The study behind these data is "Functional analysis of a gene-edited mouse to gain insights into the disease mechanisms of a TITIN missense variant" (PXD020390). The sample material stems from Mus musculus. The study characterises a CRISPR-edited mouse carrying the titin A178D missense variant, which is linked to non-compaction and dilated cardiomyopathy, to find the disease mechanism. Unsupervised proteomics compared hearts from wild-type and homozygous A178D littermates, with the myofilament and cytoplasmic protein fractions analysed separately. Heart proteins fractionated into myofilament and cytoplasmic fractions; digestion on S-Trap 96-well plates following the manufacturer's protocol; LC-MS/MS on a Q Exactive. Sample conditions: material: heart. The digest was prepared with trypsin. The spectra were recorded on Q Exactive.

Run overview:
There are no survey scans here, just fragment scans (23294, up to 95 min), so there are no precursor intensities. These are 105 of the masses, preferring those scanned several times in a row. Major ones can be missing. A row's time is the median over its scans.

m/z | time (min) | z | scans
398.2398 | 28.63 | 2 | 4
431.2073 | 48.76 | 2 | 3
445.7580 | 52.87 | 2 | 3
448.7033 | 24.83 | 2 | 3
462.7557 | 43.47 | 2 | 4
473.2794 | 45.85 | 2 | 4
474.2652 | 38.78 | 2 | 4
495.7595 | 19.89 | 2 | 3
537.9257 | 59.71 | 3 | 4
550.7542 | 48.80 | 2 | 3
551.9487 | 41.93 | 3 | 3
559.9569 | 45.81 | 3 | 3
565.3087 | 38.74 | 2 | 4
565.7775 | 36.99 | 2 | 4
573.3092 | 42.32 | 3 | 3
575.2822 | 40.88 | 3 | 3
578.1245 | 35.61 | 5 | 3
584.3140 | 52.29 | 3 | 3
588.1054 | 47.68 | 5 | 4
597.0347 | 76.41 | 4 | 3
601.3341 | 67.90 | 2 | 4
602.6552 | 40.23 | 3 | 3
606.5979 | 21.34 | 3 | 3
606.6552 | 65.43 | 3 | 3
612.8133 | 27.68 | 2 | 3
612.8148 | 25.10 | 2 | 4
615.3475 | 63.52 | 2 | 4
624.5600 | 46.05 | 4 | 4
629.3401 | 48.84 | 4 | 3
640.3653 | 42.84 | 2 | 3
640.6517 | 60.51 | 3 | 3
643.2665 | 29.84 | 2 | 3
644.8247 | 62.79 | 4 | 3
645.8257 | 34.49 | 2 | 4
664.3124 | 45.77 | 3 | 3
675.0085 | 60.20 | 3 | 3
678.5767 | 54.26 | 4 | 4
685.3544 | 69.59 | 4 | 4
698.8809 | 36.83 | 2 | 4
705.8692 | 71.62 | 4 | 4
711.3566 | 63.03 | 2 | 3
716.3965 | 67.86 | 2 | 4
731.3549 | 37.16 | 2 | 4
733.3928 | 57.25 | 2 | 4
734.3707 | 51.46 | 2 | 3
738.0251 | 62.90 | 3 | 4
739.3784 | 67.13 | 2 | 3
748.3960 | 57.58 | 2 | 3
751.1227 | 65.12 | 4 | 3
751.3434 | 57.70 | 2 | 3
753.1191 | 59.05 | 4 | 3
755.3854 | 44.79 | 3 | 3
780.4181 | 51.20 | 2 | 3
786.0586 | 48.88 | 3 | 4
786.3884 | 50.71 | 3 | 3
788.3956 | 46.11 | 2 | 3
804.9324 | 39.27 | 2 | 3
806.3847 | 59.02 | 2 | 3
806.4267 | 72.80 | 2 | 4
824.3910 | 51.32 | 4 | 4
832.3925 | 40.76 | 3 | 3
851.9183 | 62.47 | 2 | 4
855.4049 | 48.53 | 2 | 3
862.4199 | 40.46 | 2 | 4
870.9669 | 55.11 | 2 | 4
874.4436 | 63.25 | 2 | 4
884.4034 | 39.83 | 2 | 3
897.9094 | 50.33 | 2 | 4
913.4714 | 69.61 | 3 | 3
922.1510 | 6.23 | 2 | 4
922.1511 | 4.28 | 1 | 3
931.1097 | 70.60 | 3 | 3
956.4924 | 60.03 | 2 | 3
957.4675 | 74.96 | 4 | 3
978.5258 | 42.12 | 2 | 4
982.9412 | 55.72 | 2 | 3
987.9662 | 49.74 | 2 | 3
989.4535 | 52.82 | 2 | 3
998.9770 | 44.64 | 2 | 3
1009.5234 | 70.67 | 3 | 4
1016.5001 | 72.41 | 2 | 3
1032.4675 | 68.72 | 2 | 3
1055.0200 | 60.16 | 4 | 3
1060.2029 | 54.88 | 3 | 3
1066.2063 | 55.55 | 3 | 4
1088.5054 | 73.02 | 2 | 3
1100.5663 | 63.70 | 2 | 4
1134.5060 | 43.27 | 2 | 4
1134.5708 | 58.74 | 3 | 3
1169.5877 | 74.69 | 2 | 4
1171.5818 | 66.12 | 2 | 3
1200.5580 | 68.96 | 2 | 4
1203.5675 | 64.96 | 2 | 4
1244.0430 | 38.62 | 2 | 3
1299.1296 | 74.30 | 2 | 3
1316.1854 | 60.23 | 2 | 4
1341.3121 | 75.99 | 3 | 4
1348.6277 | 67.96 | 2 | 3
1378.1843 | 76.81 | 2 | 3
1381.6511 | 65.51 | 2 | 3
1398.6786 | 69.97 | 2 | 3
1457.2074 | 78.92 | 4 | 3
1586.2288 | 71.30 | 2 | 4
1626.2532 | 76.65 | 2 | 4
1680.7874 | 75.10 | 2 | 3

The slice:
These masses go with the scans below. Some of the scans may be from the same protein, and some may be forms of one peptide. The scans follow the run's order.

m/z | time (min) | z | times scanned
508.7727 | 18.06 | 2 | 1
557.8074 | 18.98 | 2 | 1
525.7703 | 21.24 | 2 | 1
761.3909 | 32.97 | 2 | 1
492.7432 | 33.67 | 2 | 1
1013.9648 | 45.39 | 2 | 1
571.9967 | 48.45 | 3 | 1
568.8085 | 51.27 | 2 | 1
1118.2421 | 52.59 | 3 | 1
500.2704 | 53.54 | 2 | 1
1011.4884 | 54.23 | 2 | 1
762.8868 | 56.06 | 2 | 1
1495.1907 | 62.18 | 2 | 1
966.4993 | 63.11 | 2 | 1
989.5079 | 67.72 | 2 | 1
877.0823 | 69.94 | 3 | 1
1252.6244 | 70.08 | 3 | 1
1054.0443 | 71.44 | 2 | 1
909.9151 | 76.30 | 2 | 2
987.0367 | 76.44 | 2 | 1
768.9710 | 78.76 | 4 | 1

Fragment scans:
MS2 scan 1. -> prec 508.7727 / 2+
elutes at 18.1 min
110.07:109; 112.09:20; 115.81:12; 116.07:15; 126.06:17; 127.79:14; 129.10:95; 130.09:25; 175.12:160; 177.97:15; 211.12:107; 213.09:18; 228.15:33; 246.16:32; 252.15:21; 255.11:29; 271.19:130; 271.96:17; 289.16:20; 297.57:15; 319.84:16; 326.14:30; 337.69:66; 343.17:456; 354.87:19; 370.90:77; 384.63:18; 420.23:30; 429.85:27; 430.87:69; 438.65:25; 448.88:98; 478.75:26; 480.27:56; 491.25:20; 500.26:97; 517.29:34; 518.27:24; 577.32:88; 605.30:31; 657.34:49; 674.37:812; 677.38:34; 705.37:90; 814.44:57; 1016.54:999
Putative IDs: {"ARDPPPAHR": "99%"}
Labelled peaks: 110.07 (imm(H)); 112.09 (imm(R-NH3)); 175.12 (y1); 211.12 (b2-NH3); 213.09 (internal DP); 228.15 (b2); 289.16 (y5²⁺); 326.14 (b3-NH3); 337.69 (y6²⁺); 343.17 (b3); 480.27 (y4); 500.26 (precursor-NH3²⁺); 577.32 (y5); 657.34 (y6-NH3); 674.37 (y6); 705.37 (b7); 1016.54 (precursor)

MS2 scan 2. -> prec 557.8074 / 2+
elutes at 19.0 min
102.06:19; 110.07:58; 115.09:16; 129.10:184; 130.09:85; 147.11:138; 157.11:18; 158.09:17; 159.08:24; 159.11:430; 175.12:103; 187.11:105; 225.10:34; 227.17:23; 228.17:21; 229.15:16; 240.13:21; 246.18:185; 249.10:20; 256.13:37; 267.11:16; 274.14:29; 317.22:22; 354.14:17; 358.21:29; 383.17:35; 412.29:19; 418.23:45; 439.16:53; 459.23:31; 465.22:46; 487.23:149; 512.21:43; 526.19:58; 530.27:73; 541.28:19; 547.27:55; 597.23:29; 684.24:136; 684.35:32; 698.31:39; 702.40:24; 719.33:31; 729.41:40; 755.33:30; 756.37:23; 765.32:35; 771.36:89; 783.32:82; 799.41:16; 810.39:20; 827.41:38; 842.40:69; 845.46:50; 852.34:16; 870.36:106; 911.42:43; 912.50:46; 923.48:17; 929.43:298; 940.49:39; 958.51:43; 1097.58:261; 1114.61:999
Putative IDs: {"RQQQQSALR": "90%"}
Labelled peaks: 157.11 (y1-H2O); 158.09 (y1-NH3); 175.12 (y1); 541.28 (b4); 702.40 (y6); 756.37 (b6); 799.41 (a7); 810.39 (b7-NH3); 827.41 (b7); 912.50 (a8); 923.48 (b8-NH3); 940.49 (b8); 958.51 (y8); 1114.61 (precursor)

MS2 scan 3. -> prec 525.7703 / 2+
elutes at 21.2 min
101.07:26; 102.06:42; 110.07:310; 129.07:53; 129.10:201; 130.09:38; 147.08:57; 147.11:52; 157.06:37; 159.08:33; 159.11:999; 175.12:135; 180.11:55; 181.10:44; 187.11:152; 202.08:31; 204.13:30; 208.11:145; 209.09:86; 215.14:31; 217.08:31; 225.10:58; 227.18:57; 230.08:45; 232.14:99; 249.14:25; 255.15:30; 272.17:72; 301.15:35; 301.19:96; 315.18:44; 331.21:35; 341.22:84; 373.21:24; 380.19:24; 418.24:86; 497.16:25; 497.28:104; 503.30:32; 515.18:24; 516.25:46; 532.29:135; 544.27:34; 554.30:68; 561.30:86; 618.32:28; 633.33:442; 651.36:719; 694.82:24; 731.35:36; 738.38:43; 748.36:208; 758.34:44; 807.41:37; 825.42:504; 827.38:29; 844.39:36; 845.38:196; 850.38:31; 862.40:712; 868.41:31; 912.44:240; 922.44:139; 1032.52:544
Putative IDs: {"QPSSPGPQPR": "99%"}
Labelled peaks: 101.07 (a1); 175.12 (y1); 208.11 (b2-H2O); 209.09 (b2-NH3); 255.15 (y2-NH3); 272.17 (y2); 497.28 (y4); 554.30 (y5); 651.36 (y6); 738.38 (y7); 807.41 (y8-H2O); 825.42 (y8)

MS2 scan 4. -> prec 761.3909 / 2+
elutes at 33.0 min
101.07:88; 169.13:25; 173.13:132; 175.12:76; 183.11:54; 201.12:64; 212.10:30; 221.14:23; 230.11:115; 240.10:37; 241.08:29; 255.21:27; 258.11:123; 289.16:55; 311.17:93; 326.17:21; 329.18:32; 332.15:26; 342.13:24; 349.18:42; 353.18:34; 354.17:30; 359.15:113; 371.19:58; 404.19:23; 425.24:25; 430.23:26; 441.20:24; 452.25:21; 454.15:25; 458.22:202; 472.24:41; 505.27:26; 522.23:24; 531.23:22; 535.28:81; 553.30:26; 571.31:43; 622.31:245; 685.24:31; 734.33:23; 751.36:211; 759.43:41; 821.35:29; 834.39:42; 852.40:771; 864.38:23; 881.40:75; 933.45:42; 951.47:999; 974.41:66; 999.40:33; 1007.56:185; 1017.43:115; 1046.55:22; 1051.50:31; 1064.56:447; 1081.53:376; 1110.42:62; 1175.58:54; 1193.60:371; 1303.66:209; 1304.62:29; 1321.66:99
Putative IDs: {"VTQEIVTESSVSSR": "99%"}
Labelled peaks: 101.07 (imm(Q)); 173.13 (a2); 175.12 (y1); 183.11 (b2-H2O); 201.12 (b2); 212.10 (internal TQ-H2O); 230.11 (internal TQ); 240.10 (internal QE-H2O); 258.11 (internal QE); 311.17 (b3-H2O); 329.18 (b3); 332.15 (y3-NH3); 349.18 (y3); 353.18 (internal QEI-H2O); 359.15 (internal TQE); 371.19 (internal QEI); 430.23 (a4); 441.20 (b4-NH3); 458.22 (b4); 472.24 (internal TQEI); 535.28 (y5); 553.30 (b5-H2O); 571.31 (b5); 622.31 (y6); 734.33 (y7-NH3); 751.36 (y7); 834.39 (y8-H2O); 852.40 (y8); 933.45 (y9-H2O); 951.47 (y9); 1046.55 (y10-H2O); 1064.56 (y10); 1193.60 (y11); 1304.62 (y12-NH3); 1321.66 (y12)

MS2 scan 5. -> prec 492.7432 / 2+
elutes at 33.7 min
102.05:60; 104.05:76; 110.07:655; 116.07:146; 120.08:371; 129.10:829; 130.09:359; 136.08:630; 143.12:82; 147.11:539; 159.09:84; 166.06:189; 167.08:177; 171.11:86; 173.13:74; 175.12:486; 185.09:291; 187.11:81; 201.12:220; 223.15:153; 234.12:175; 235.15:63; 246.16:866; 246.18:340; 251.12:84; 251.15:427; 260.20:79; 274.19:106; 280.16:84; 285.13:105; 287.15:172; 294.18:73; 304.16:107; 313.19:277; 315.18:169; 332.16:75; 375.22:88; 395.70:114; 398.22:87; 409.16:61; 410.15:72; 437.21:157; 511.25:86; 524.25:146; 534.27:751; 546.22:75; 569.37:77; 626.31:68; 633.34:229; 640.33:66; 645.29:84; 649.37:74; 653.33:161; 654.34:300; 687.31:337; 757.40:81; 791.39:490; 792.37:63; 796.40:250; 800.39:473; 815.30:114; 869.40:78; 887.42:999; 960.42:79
Putative IDs: {"PSLYYDAR": "99%"}
Labelled peaks: 136.08 (imm(Y)); 167.08 (b2-H2O); 175.12 (y1); 185.09 (b2); 246.16 (y2); 280.16 (b3-H2O); 524.25 (y4); 687.31 (y5); 800.39 (y6); 887.42 (y7)

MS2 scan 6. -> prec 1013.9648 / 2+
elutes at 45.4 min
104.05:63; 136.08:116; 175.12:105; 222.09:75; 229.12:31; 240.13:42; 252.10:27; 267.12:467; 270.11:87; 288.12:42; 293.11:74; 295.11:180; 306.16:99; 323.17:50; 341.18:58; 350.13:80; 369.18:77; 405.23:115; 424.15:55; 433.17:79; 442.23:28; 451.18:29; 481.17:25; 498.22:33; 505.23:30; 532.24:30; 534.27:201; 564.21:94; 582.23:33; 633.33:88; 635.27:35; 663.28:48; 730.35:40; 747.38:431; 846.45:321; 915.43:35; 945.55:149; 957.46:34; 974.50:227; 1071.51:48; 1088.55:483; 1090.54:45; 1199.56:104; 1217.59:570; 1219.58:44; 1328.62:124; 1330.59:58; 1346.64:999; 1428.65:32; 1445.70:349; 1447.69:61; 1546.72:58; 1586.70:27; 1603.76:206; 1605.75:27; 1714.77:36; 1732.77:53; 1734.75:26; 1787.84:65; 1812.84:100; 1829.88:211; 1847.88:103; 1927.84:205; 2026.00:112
Putative IDs: {"MYEGTVEENQVNVEVMR": "99%"}
Labelled peaks: 104.05 (imm(M)); 136.08 (imm(Y)); 175.12 (y1); 229.12 (internal VE); 267.12 (a2); 270.11 (internal EGT-H2O); 288.12 (internal EGT); 293.11 (internal YE); 295.11 (b2); 306.16 (y2); 350.13 (internal YEG); 405.23 (y3); 424.15 (b3); 442.23 (internal VNVE); 451.18 (internal YEGT); 481.17 (b4); 534.27 (y4); 564.21 (b5-H2O); 633.33 (y5); 663.28 (b6-H2O); 730.35 (y6-NH3); 747.38 (y6); 846.45 (y7); 974.50 (y8); 1071.51 (y9-NH3); 1088.55 (y9); 1217.59 (y10); 1328.62 (y11-H2O); 1346.64 (y11); 1445.70 (y12); 1603.76 (y14)

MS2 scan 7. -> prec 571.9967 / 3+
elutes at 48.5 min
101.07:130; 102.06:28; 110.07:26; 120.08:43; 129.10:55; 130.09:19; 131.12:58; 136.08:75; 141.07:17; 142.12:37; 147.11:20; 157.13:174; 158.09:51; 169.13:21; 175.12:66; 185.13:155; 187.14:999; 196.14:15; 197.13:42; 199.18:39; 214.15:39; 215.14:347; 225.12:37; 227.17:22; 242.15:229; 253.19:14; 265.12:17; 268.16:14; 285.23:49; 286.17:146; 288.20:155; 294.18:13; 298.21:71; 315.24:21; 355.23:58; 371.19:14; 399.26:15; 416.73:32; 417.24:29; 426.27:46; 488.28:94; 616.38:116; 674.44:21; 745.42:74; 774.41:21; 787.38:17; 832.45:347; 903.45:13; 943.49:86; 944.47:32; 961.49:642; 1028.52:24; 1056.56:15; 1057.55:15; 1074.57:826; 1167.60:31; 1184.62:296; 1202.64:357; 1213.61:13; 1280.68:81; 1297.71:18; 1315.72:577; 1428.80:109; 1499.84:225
Putative IDs: {"TLAILQIESEKAELR": "99%"}
Labelled peaks: 102.06 (imm(E)); 157.13 (internal LA-CO); 158.09 (y1-NH3); 175.12 (y1); 185.13 (internal LA); 187.14 (a2); 197.13 (b2-H2O); 199.18 (internal IL-CO); 214.15 (internal LQ-CO); 215.14 (b2); 227.17 (internal IL); 242.15 (internal LQ); 268.16 (b3-H2O); 286.17 (b3); 288.20 (y2); 298.21 (internal LAI); 355.23 (internal ILQ); 371.19 (internal QIE); 399.26 (b4); 416.73 (y7²⁺); 417.24 (y3); 426.27 (internal AILQ); 488.28 (y4); 616.38 (y5); 745.42 (y6); 832.45 (y7); 943.49 (y8-H2O); 944.47 (y8-NH3); 961.49 (y8); 1056.56 (y9-H2O); 1057.55 (y9-NH3); 1074.57 (y9); 1184.62 (y10-H2O); 1202.64 (y10); 1315.72 (y11); 1428.80 (y12); 1499.84 (y13)

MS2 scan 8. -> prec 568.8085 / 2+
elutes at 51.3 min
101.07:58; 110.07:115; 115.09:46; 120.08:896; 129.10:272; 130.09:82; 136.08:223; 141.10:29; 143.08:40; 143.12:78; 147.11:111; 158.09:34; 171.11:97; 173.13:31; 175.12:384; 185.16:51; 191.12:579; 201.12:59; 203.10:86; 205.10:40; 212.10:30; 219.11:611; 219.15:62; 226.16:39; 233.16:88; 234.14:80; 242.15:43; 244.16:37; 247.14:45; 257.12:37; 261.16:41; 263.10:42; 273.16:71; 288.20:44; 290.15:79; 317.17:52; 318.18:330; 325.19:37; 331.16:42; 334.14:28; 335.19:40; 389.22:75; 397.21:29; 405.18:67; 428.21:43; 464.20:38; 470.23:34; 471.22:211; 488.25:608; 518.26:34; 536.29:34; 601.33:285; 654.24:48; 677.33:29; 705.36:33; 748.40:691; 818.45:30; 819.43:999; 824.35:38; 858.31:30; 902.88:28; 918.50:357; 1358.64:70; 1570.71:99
Putative IDs: {"AFVAFIPTDR": "99%"}
Labelled peaks: 120.08 (imm(F)); 143.12 (internal VA-CO); 158.09 (y1-NH3); 171.11 (internal VA); 175.12 (y1); 191.12 (a2); 219.11 (b2); 219.15 (internal FV-CO); 233.16 (internal FI-CO); 247.14 (internal FV); 261.16 (internal FI); 290.15 (y2); 318.18 (b3); 389.22 (b4); 470.23 (y4-H2O); 471.22 (y4-NH3); 488.25 (y4); 601.33 (y5); 748.40 (y6); 819.43 (y7); 918.50 (y8)

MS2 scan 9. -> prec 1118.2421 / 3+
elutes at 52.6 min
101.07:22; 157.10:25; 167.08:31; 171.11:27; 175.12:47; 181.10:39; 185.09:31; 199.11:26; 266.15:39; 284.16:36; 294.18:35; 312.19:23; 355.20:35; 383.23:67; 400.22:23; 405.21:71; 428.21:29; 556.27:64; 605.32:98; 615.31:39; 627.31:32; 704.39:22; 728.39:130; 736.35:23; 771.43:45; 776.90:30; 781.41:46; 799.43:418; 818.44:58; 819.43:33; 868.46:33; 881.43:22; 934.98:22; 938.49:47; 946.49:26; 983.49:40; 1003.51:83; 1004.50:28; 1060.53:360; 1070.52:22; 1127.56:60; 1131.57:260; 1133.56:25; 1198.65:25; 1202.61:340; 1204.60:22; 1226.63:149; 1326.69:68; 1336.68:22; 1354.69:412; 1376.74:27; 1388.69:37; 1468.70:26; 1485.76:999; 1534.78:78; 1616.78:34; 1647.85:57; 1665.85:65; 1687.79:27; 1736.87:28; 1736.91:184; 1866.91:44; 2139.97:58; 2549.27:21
Putative IDs: {"ERESILAPSSGVQPTLAMPSVAAGGQNVTVTER": "99%"}
Labelled peaks: 101.07 (imm(Q)); 157.10 (internal GV); 167.08 (internal PS-H2O); 171.11 (internal VA); 175.12 (y1); 181.10 (internal PT-H2O); 185.09 (internal PS); 199.11 (internal PT); 266.15 (internal PSV-H2O); 284.16 (internal PSV); 294.18 (internal PTL-H2O); 312.19 (internal PTL); 355.20 (internal PSVA); 383.23 (internal PTLA); 400.22 (b7²⁺); 405.21 (y3); 428.21 (internal PSSGV); 556.27 (internal PSSGVQ); 605.32 (y5); 615.31 (b5); 704.39 (y6); 728.39 (b6); 776.90 (b15²⁺); 781.41 (b7-H2O); 799.43 (b7); 818.44 (y7); 946.49 (y8); 1003.51 (y9); 1060.53 (y10); 1127.56 (b11); 1131.57 (y11); 1202.61 (y12); 1226.63 (b12); 1336.68 (b13-H2O); 1354.69 (b13); 1388.69 (y14); 1485.76 (y15); 1534.78 (b15-H2O); 1647.85 (b16-H2O); 1736.91 (b17)

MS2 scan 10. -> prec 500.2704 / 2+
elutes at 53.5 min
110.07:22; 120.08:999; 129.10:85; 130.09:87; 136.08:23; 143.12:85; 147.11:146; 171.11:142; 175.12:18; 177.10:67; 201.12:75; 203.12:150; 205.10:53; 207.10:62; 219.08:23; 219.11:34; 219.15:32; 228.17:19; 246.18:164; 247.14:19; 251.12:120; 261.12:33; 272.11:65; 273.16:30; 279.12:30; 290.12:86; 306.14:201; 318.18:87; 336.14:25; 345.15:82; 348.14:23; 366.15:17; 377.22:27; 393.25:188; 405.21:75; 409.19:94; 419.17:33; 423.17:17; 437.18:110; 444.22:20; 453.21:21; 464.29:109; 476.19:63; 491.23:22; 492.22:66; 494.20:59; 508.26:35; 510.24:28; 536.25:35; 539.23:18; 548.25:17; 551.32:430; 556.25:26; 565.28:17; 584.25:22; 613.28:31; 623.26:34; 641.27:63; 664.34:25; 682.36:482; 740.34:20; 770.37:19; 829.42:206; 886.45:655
Putative IDs: {"LGFMSAFVK": "99%"}
Labelled peaks: 120.08 (imm(F)); 129.10 (y1-H2O); 130.09 (y1-NH3); 143.12 (a2); 147.11 (y1); 171.11 (b2); 177.10 (internal GF-CO); 205.10 (internal GF); 219.08 (internal MS); 219.11 (internal AF); 219.15 (internal FV-CO); 228.17 (y2-H2O); 246.18 (y2); 247.14 (internal FV); 272.11 (internal MSA-H2O); 290.12 (internal MSA); 306.14 (internal SAF); 318.18 (b3); 336.14 (internal GFM); 348.14 (internal FMS-H2O); 366.15 (internal FMS); 393.25 (y3); 405.21 (internal SAFV); 423.17 (internal GFMS); 437.18 (internal FMSA); 464.29 (y4); 508.26 (a5); 536.25 (b5); 551.32 (y5); 664.34 (y6-H2O); 682.36 (y6); 829.42 (y7); 886.45 (y8)

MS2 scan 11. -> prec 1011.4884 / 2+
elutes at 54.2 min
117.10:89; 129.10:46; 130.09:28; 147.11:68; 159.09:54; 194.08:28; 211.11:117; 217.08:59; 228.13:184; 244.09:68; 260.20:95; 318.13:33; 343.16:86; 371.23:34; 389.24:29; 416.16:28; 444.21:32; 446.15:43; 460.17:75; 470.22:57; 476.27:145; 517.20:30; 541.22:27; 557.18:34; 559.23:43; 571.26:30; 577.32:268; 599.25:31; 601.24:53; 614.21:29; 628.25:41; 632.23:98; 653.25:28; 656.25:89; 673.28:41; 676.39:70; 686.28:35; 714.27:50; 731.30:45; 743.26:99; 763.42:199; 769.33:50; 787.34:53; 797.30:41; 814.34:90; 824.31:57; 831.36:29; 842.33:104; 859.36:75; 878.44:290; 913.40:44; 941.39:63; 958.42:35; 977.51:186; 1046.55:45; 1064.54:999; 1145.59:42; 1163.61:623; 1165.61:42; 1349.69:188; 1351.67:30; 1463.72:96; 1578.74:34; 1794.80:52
Putative IDs: {"VQDTDNWVSVDSVTSEIK": "99%"}
Labelled peaks: 129.10 (y1-H2O); 130.09 (y1-NH3); 147.11 (y1); 159.09 (imm(W)); 211.11 (b2-NH3); 217.08 (internal DT); 228.13 (b2); 244.09 (internal QD); 260.20 (y2); 318.13 (internal TSE); 343.16 (b3); 371.23 (y3-H2O); 389.24 (y3); 416.16 (internal DNW); 444.21 (b4); 446.15 (internal DTDN); 460.17 (internal QDTD); 476.27 (y4); 517.20 (internal TDNW); 541.22 (b5-H2O); 559.23 (b5); 577.32 (y5); 656.25 (b6-NH3); 673.28 (b6); 676.39 (y6); 763.42 (y7); 831.36 (a7); 842.33 (b7-NH3); 859.36 (b7); 878.44 (y8); 941.39 (b8-NH3); 958.42 (b8); 977.51 (y9); 1064.54 (y10); 1145.59 (y11-H2O); 1163.61 (y11); 1349.69 (y12); 1463.72 (y13)

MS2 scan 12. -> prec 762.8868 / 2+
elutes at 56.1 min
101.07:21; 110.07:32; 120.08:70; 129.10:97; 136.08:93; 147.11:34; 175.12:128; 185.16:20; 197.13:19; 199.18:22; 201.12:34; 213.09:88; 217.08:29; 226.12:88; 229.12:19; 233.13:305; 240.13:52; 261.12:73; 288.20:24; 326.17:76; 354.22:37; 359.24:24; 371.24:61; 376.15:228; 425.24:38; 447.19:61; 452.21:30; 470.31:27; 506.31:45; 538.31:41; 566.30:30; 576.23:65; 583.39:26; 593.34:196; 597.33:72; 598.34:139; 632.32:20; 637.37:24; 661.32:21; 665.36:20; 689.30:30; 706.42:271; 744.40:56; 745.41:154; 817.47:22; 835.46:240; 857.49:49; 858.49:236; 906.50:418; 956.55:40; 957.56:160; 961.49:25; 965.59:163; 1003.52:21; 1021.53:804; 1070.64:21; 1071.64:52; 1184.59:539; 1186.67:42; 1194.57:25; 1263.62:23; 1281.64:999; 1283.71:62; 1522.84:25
Putative IDs: {"GSVPYDAELSFALR": "99%"}
Labelled peaks: 120.08 (imm(F)); 136.08 (imm(Y)); 175.12 (y1); 197.13 (internal VP); 201.12 (internal LS); 226.12 (b3-H2O); 233.13 (internal PY-CO); 261.12 (internal PY); 288.20 (y2); 359.24 (y3); 376.15 (internal PYD); 447.19 (internal PYDA); 506.31 (y4); 576.23 (internal PYDAE); 593.34 (y5); 632.32 (y11-H2O²⁺); 706.42 (y6); 835.46 (y7); 906.50 (y8); 1003.52 (y9-H2O); 1021.53 (y9); 1184.59 (y10); 1281.64 (y11)

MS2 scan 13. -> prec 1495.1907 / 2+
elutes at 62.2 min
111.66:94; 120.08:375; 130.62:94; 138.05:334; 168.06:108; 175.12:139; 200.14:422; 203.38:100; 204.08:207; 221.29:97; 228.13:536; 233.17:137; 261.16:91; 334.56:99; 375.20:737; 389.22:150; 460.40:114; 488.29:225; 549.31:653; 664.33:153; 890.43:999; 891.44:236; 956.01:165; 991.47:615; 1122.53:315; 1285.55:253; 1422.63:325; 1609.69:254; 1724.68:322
Putative IDs: {"NIFLQYASTEVDGEHYMTPEDFVQR": "90%"}
Labelled peaks: 120.08 (imm(F)); 175.12 (y1); 200.14 (a2); 228.13 (b2); 233.17 (internal IF-CO); 261.16 (internal IF); 375.20 (b3); 389.22 (internal FLQ); 488.29 (b4); 549.31 (y4); 664.33 (y5); 890.43 (y7); 991.47 (y8); 1122.53 (y9); 1285.55 (b22-H2O²⁺); 1422.63 (y11)

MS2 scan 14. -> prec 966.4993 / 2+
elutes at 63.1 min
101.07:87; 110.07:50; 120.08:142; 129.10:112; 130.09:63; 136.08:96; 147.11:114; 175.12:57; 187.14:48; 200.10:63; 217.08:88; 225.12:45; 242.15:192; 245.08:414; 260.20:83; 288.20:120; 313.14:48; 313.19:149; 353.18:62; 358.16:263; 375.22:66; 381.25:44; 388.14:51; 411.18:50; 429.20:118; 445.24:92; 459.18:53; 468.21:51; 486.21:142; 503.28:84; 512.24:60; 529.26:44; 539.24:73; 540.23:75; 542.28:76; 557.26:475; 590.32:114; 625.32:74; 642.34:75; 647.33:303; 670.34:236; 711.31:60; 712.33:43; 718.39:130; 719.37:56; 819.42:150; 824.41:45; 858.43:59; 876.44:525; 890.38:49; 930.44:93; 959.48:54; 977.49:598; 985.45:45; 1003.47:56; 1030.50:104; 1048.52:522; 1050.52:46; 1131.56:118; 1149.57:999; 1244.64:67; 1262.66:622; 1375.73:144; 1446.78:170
Putative IDs: {"DELQALLTATGTAGSQDIK": "99%"}
Labelled peaks: 101.07 (imm(Q)); 129.10 (y1-H2O); 130.09 (y1-NH3); 147.11 (y1); 200.10 (internal QA); 217.08 (a2); 242.15 (internal LQ); 245.08 (b2); 260.20 (y2); 313.19 (internal LQA); 358.16 (b3); 375.22 (y3); 388.14 (internal GSQD); 468.21 (b4-H2O); 486.21 (b4); 503.28 (y4); 529.26 (a5); 539.24 (b5-H2O); 540.23 (b5-NH3); 557.26 (b5); 590.32 (y5); 647.33 (y6); 670.34 (b6); 819.42 (y8); 858.43 (y9-H2O); 876.44 (y9); 959.48 (y10-H2O); 977.49 (y10); 1048.52 (y11); 1131.56 (y12-H2O); 1149.57 (y12); 1244.64 (y13-H2O); 1262.66 (y13); 1375.73 (y14); 1446.78 (y15)

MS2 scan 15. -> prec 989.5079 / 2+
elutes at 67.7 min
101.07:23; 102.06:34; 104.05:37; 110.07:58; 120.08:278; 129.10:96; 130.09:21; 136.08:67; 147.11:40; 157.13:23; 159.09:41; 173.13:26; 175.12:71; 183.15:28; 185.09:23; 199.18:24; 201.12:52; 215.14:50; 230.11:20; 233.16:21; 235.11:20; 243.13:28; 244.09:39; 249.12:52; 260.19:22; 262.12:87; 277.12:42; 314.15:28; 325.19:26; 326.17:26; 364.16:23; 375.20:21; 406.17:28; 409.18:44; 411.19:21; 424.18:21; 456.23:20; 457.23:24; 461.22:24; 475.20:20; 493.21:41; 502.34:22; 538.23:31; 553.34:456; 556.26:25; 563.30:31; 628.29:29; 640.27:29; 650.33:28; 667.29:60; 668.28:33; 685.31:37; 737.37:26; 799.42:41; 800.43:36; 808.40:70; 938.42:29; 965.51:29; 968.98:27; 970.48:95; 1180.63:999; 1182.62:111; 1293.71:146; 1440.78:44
Putative IDs: {"EFFNFLPLSSQDPAPIR": "99%"}
Labelled peaks: 101.07 (imm(Q)); 102.06 (a1); 120.08 (imm(F)); 173.13 (internal LS-CO); 175.12 (y1); 201.12 (internal LS); 244.09 (internal QD); 249.12 (a2); 262.12 (internal FN); 277.12 (b2); 375.20 (internal NFL); 406.17 (b3-H2O); 409.18 (internal FFN); 424.18 (b3); 538.23 (b4); 553.34 (y5); 628.29 (internal PLSSQD); 667.29 (b5-H2O); 668.28 (b5-NH3); 685.31 (b5); 970.48 (y9); 1180.63 (y11); 1293.71 (y12); 1440.78 (y13)

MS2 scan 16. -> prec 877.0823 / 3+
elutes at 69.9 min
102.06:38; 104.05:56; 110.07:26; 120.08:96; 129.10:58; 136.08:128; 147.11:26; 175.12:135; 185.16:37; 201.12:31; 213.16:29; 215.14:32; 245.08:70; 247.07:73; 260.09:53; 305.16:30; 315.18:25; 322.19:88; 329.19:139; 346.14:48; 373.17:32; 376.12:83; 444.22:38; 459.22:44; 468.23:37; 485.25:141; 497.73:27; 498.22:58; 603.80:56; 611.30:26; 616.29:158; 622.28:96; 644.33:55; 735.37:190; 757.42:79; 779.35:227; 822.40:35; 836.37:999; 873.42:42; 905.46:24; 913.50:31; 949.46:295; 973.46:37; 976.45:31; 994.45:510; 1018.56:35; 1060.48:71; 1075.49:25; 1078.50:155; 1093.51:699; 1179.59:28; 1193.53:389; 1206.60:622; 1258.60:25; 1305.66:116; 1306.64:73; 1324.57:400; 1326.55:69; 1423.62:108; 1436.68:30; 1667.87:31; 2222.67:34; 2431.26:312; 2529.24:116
Putative IDs: {"KGDSAYLSGDVLVMDELGYMYFR": "99%"}
Labelled peaks: 102.06 (imm(E)); 104.05 (imm(M)); 120.08 (imm(F)); 136.08 (imm(Y)); 175.12 (y1); 185.16 (internal VL-CO); 201.12 (internal LS); 213.16 (internal VL); 245.08 (internal DE); 247.07 (internal MD); 260.09 (internal GDS); 305.16 (y2-NH3); 322.19 (y2); 346.14 (internal VMD); 373.17 (internal LSGD); 376.12 (internal MDE); 459.22 (b5); 468.23 (y3-NH3); 485.25 (y3); 497.73 (b10²⁺); 603.80 (b12²⁺); 616.29 (y4); 622.28 (b6); 644.33 (b13-H2O²⁺); 735.37 (b7); 779.35 (y5); 822.40 (b8); 836.37 (y6); 949.46 (y7); 994.45 (b10); 1060.48 (y8-H2O); 1075.49 (b11-H2O); 1078.50 (y8); 1093.51 (b11); 1193.53 (y9); 1206.60 (b12); 1305.66 (b13); 1324.57 (y10); 1423.62 (y11)

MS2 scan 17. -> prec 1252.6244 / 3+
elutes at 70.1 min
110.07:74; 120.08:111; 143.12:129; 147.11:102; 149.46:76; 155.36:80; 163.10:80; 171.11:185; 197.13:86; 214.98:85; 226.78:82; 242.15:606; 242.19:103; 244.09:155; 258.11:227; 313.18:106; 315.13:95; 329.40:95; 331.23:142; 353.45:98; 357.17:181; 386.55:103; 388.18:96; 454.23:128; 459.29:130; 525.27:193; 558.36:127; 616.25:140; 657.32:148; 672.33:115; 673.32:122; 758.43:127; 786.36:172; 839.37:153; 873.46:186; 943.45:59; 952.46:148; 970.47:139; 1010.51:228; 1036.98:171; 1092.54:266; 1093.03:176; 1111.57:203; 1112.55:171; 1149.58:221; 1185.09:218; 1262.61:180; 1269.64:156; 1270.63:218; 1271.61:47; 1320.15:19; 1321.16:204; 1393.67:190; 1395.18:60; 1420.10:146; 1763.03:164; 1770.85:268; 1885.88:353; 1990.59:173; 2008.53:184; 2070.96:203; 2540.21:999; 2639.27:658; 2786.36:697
Putative IDs: {"GLAADQTEALFVGDAILSVNGEDLSSATHDEAVQALK": "99%"}
Labelled peaks: 110.07 (imm(H)); 120.08 (imm(F)); 143.12 (a2); 147.11 (y1); 171.11 (b2); 242.15 (b3); 242.19 (y2-H2O); 244.09 (internal DQ); 258.11 (internal AAD); 313.18 (b4); 315.13 (internal ADQ); 331.23 (y3); 357.17 (internal GDAI); 459.29 (y4); 558.36 (y5); 657.32 (b7); 758.43 (y7); 786.36 (b8); 839.37 (b9-H2O); 873.46 (y8); 952.46 (b10-H2O); 970.47 (b10); 1010.51 (y9); 1092.54 (y21²⁺); 1111.57 (y10); 1269.64 (y12); 1270.63 (y25²⁺); 1320.15 (y26²⁺); 1393.67 (y27²⁺); 1770.85 (y17); 2070.96 (y20); 2540.21 (y25); 2639.27 (y26); 2786.36 (y27)

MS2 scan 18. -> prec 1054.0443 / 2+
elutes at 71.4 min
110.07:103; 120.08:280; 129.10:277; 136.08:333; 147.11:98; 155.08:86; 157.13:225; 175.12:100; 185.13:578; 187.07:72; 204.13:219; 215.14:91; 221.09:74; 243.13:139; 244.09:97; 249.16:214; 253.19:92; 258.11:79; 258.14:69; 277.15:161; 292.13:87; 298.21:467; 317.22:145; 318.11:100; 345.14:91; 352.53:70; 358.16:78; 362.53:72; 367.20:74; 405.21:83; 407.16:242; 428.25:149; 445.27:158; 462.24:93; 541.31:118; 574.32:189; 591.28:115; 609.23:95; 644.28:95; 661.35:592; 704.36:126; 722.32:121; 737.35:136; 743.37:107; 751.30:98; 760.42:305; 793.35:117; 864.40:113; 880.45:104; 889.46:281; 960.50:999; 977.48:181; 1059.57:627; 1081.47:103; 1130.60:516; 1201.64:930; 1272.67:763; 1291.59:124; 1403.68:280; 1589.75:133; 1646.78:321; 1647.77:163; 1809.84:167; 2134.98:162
Putative IDs: {"ALIYGGEMAAAVAEVSEQLGK": "99%"}
Labelled peaks: 129.10 (y1-H2O); 136.08 (imm(Y)); 147.11 (y1); 157.13 (a2); 185.13 (b2); 187.07 (internal GE); 204.13 (y2); 221.09 (internal YG); 244.09 (internal GGE); 249.16 (internal IY-CO); 258.11 (internal EQ); 277.15 (internal IY); 298.21 (b3); 317.22 (y3); 318.11 (internal GEM); 345.14 (internal SEQ); 407.16 (internal YGGE); 428.25 (y4-NH3); 445.27 (y4); 574.32 (y5); 661.35 (y6); 704.36 (b7); 760.42 (y7); 889.46 (y8); 960.50 (y9); 977.48 (b10); 1059.57 (y10); 1130.60 (y11); 1201.64 (y12); 1272.67 (y13); 1646.78 (y17); 1809.84 (y18)

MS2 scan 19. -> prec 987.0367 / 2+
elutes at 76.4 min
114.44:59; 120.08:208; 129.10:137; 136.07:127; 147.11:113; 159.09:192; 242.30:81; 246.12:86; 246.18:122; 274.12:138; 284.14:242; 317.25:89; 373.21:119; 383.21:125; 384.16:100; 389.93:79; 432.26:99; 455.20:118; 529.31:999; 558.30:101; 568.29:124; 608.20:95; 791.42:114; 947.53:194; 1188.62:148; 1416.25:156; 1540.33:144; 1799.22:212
Putative IDs: {"SWAGAIQAQIGTFIPWVK": "90%"}
Labelled peaks: 120.08 (imm(F)); 129.10 (y1-H2O); 147.11 (y1); 159.09 (imm(W)); 246.12 (a2); 246.18 (y2); 274.12 (b2); 284.14 (internal PW); 383.21 (internal PWV); 384.16 (b4-H2O); 432.26 (y3); 455.20 (b5-H2O); 529.31 (y4); 568.29 (b6-H2O); 947.53 (y8)

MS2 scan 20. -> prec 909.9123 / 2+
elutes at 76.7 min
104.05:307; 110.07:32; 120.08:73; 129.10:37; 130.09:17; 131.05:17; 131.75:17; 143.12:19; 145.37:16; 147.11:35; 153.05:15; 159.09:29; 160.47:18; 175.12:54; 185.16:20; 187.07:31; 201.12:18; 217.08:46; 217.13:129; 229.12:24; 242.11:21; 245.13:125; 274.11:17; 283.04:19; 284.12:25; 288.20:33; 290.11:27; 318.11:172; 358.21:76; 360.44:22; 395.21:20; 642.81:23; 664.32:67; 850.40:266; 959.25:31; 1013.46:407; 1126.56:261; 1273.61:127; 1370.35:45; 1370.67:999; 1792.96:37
Putative IDs: {"ADMMPFLYWNMMLR": "99%"}
Labelled peaks: 104.05 (imm(M)); 120.08 (imm(F)); 159.09 (imm(W)); 175.12 (y1); 187.07 (b2); 217.13 (internal PF-CO); 245.13 (internal PF); 288.20 (y2); 290.11 (a3); 318.11 (b3); 358.21 (internal PFL); 664.32 (y5); 850.40 (y6); 1013.46 (y7); 1126.56 (y8); 1273.61 (y9); 1370.67 (y10)

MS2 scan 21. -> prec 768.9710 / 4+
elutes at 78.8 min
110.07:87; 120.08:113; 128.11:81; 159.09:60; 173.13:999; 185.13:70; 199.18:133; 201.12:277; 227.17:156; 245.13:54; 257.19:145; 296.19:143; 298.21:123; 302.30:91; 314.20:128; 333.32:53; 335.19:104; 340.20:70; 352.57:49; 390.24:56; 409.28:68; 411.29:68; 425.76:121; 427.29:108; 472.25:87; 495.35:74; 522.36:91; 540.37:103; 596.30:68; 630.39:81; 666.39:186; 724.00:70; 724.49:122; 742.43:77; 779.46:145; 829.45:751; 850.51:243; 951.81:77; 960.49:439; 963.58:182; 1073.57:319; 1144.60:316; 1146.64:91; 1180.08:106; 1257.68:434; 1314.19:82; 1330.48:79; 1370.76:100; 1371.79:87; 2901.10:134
Putative IDs: {"SIPNKLGGVLALILSILILALMPFLHTSK": "90%"}
Labelled peaks: 110.07 (imm(H)); 120.08 (imm(F)); 159.09 (y3-H2O²⁺); 173.13 (a2); 185.13 (internal LA); 199.18 (internal LI-CO); 201.12 (b2); 227.17 (internal LI); 245.13 (internal LM); 296.19 (internal ILS-H2O); 298.21 (internal LAL); 314.20 (internal ILS); 335.19 (y3); 340.20 (internal PNK); 411.29 (internal LALI); 427.29 (internal LILS); 472.25 (y4); 630.39 (b13-NH3²⁺); 742.43 (y13²⁺); 829.45 (y7); 960.49 (y8); 1073.57 (y9); 1144.60 (y10); 1257.68 (y11); 1370.76 (y12)

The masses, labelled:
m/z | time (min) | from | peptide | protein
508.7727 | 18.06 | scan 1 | ARDPPPAHR | Mtch1
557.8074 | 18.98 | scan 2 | RQQQQSALR | Myh14
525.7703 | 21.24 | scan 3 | QPSSPGPQPR | Snta1
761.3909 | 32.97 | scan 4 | VTQEIVTESSVSSR | Dsg2
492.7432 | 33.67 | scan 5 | PSLYYDAR | Ndufb5
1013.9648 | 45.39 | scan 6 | MYEGTVEENQVNVEVMR | Dsg2
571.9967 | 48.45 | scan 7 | TLAILQIESEKAELR | Ndufb5
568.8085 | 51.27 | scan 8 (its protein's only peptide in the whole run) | AFVAFIPTDR | Lrrc10 (rests on one peptide)
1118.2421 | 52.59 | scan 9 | ERESILAPSSGVQPTLAMPSVAAGGQNVTVTER | Dsg2
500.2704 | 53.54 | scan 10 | LGFMSAFVK | Dlst
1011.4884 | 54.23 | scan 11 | VQDTDNWVSVDSVTSEIK | Dsg2
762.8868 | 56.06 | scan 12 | GSVPYDAELSFALR | Snta1
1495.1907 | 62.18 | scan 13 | NIFLQYASTEVDGEHYMTPEDFVQR | Slc25a12
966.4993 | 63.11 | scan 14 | DELQALLTATGTAGSQDIK | Snta1
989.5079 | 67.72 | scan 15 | EFFNFLPLSSQDPAPIR | Pccb
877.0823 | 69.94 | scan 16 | KGDSAYLSGDVLVMDELGYMYFR | Slc27a1
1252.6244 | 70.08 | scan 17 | GLAADQTEALFVGDAILSVNGEDLSSATHDEAVQALK | Snta1
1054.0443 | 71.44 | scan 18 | ALIYGGEMAAAVAEVSEQLGK | Slc27a1
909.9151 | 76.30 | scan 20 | ADMMPFLYWNMMLR | Sqor
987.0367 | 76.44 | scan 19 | SWAGAIQAQIGTFIPWVK | Snta1
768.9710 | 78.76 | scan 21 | SIPNKLGGVLALILSILILALMPFLHTSK | Mt-Cyb

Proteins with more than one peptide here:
- Scans 3, 12, 14, 17 and 19: 5 peptides of Alpha-1-syntrophin (Snta1, Q61234). These scans cover residues 114-150, 192-201, 253-289 and 354-367 of its 503 residues.
- Scans 4, 6, 9 and 11: 4 peptides of Desmoglein-2 (Dsg2, O55111). These scans cover residues 281-297, 436-453, 906-919 and 1021-1053 of its 1122 residues.
- Scans 5 and 7: 2 peptides of NADH dehydrogenase [ubiquinone] 1 beta subcomplex subunit 5, mitochondrial (Ndufb5, Q9CQH3). These scans cover residues 59-66 and 136-150 of its 189 residues.
- Scans 16 and 18: 2 peptides of Long-chain fatty acid transport protein 1 (Slc27a1, Q60714). These scans cover residues 178-198 and 483-505 of its 646 residues.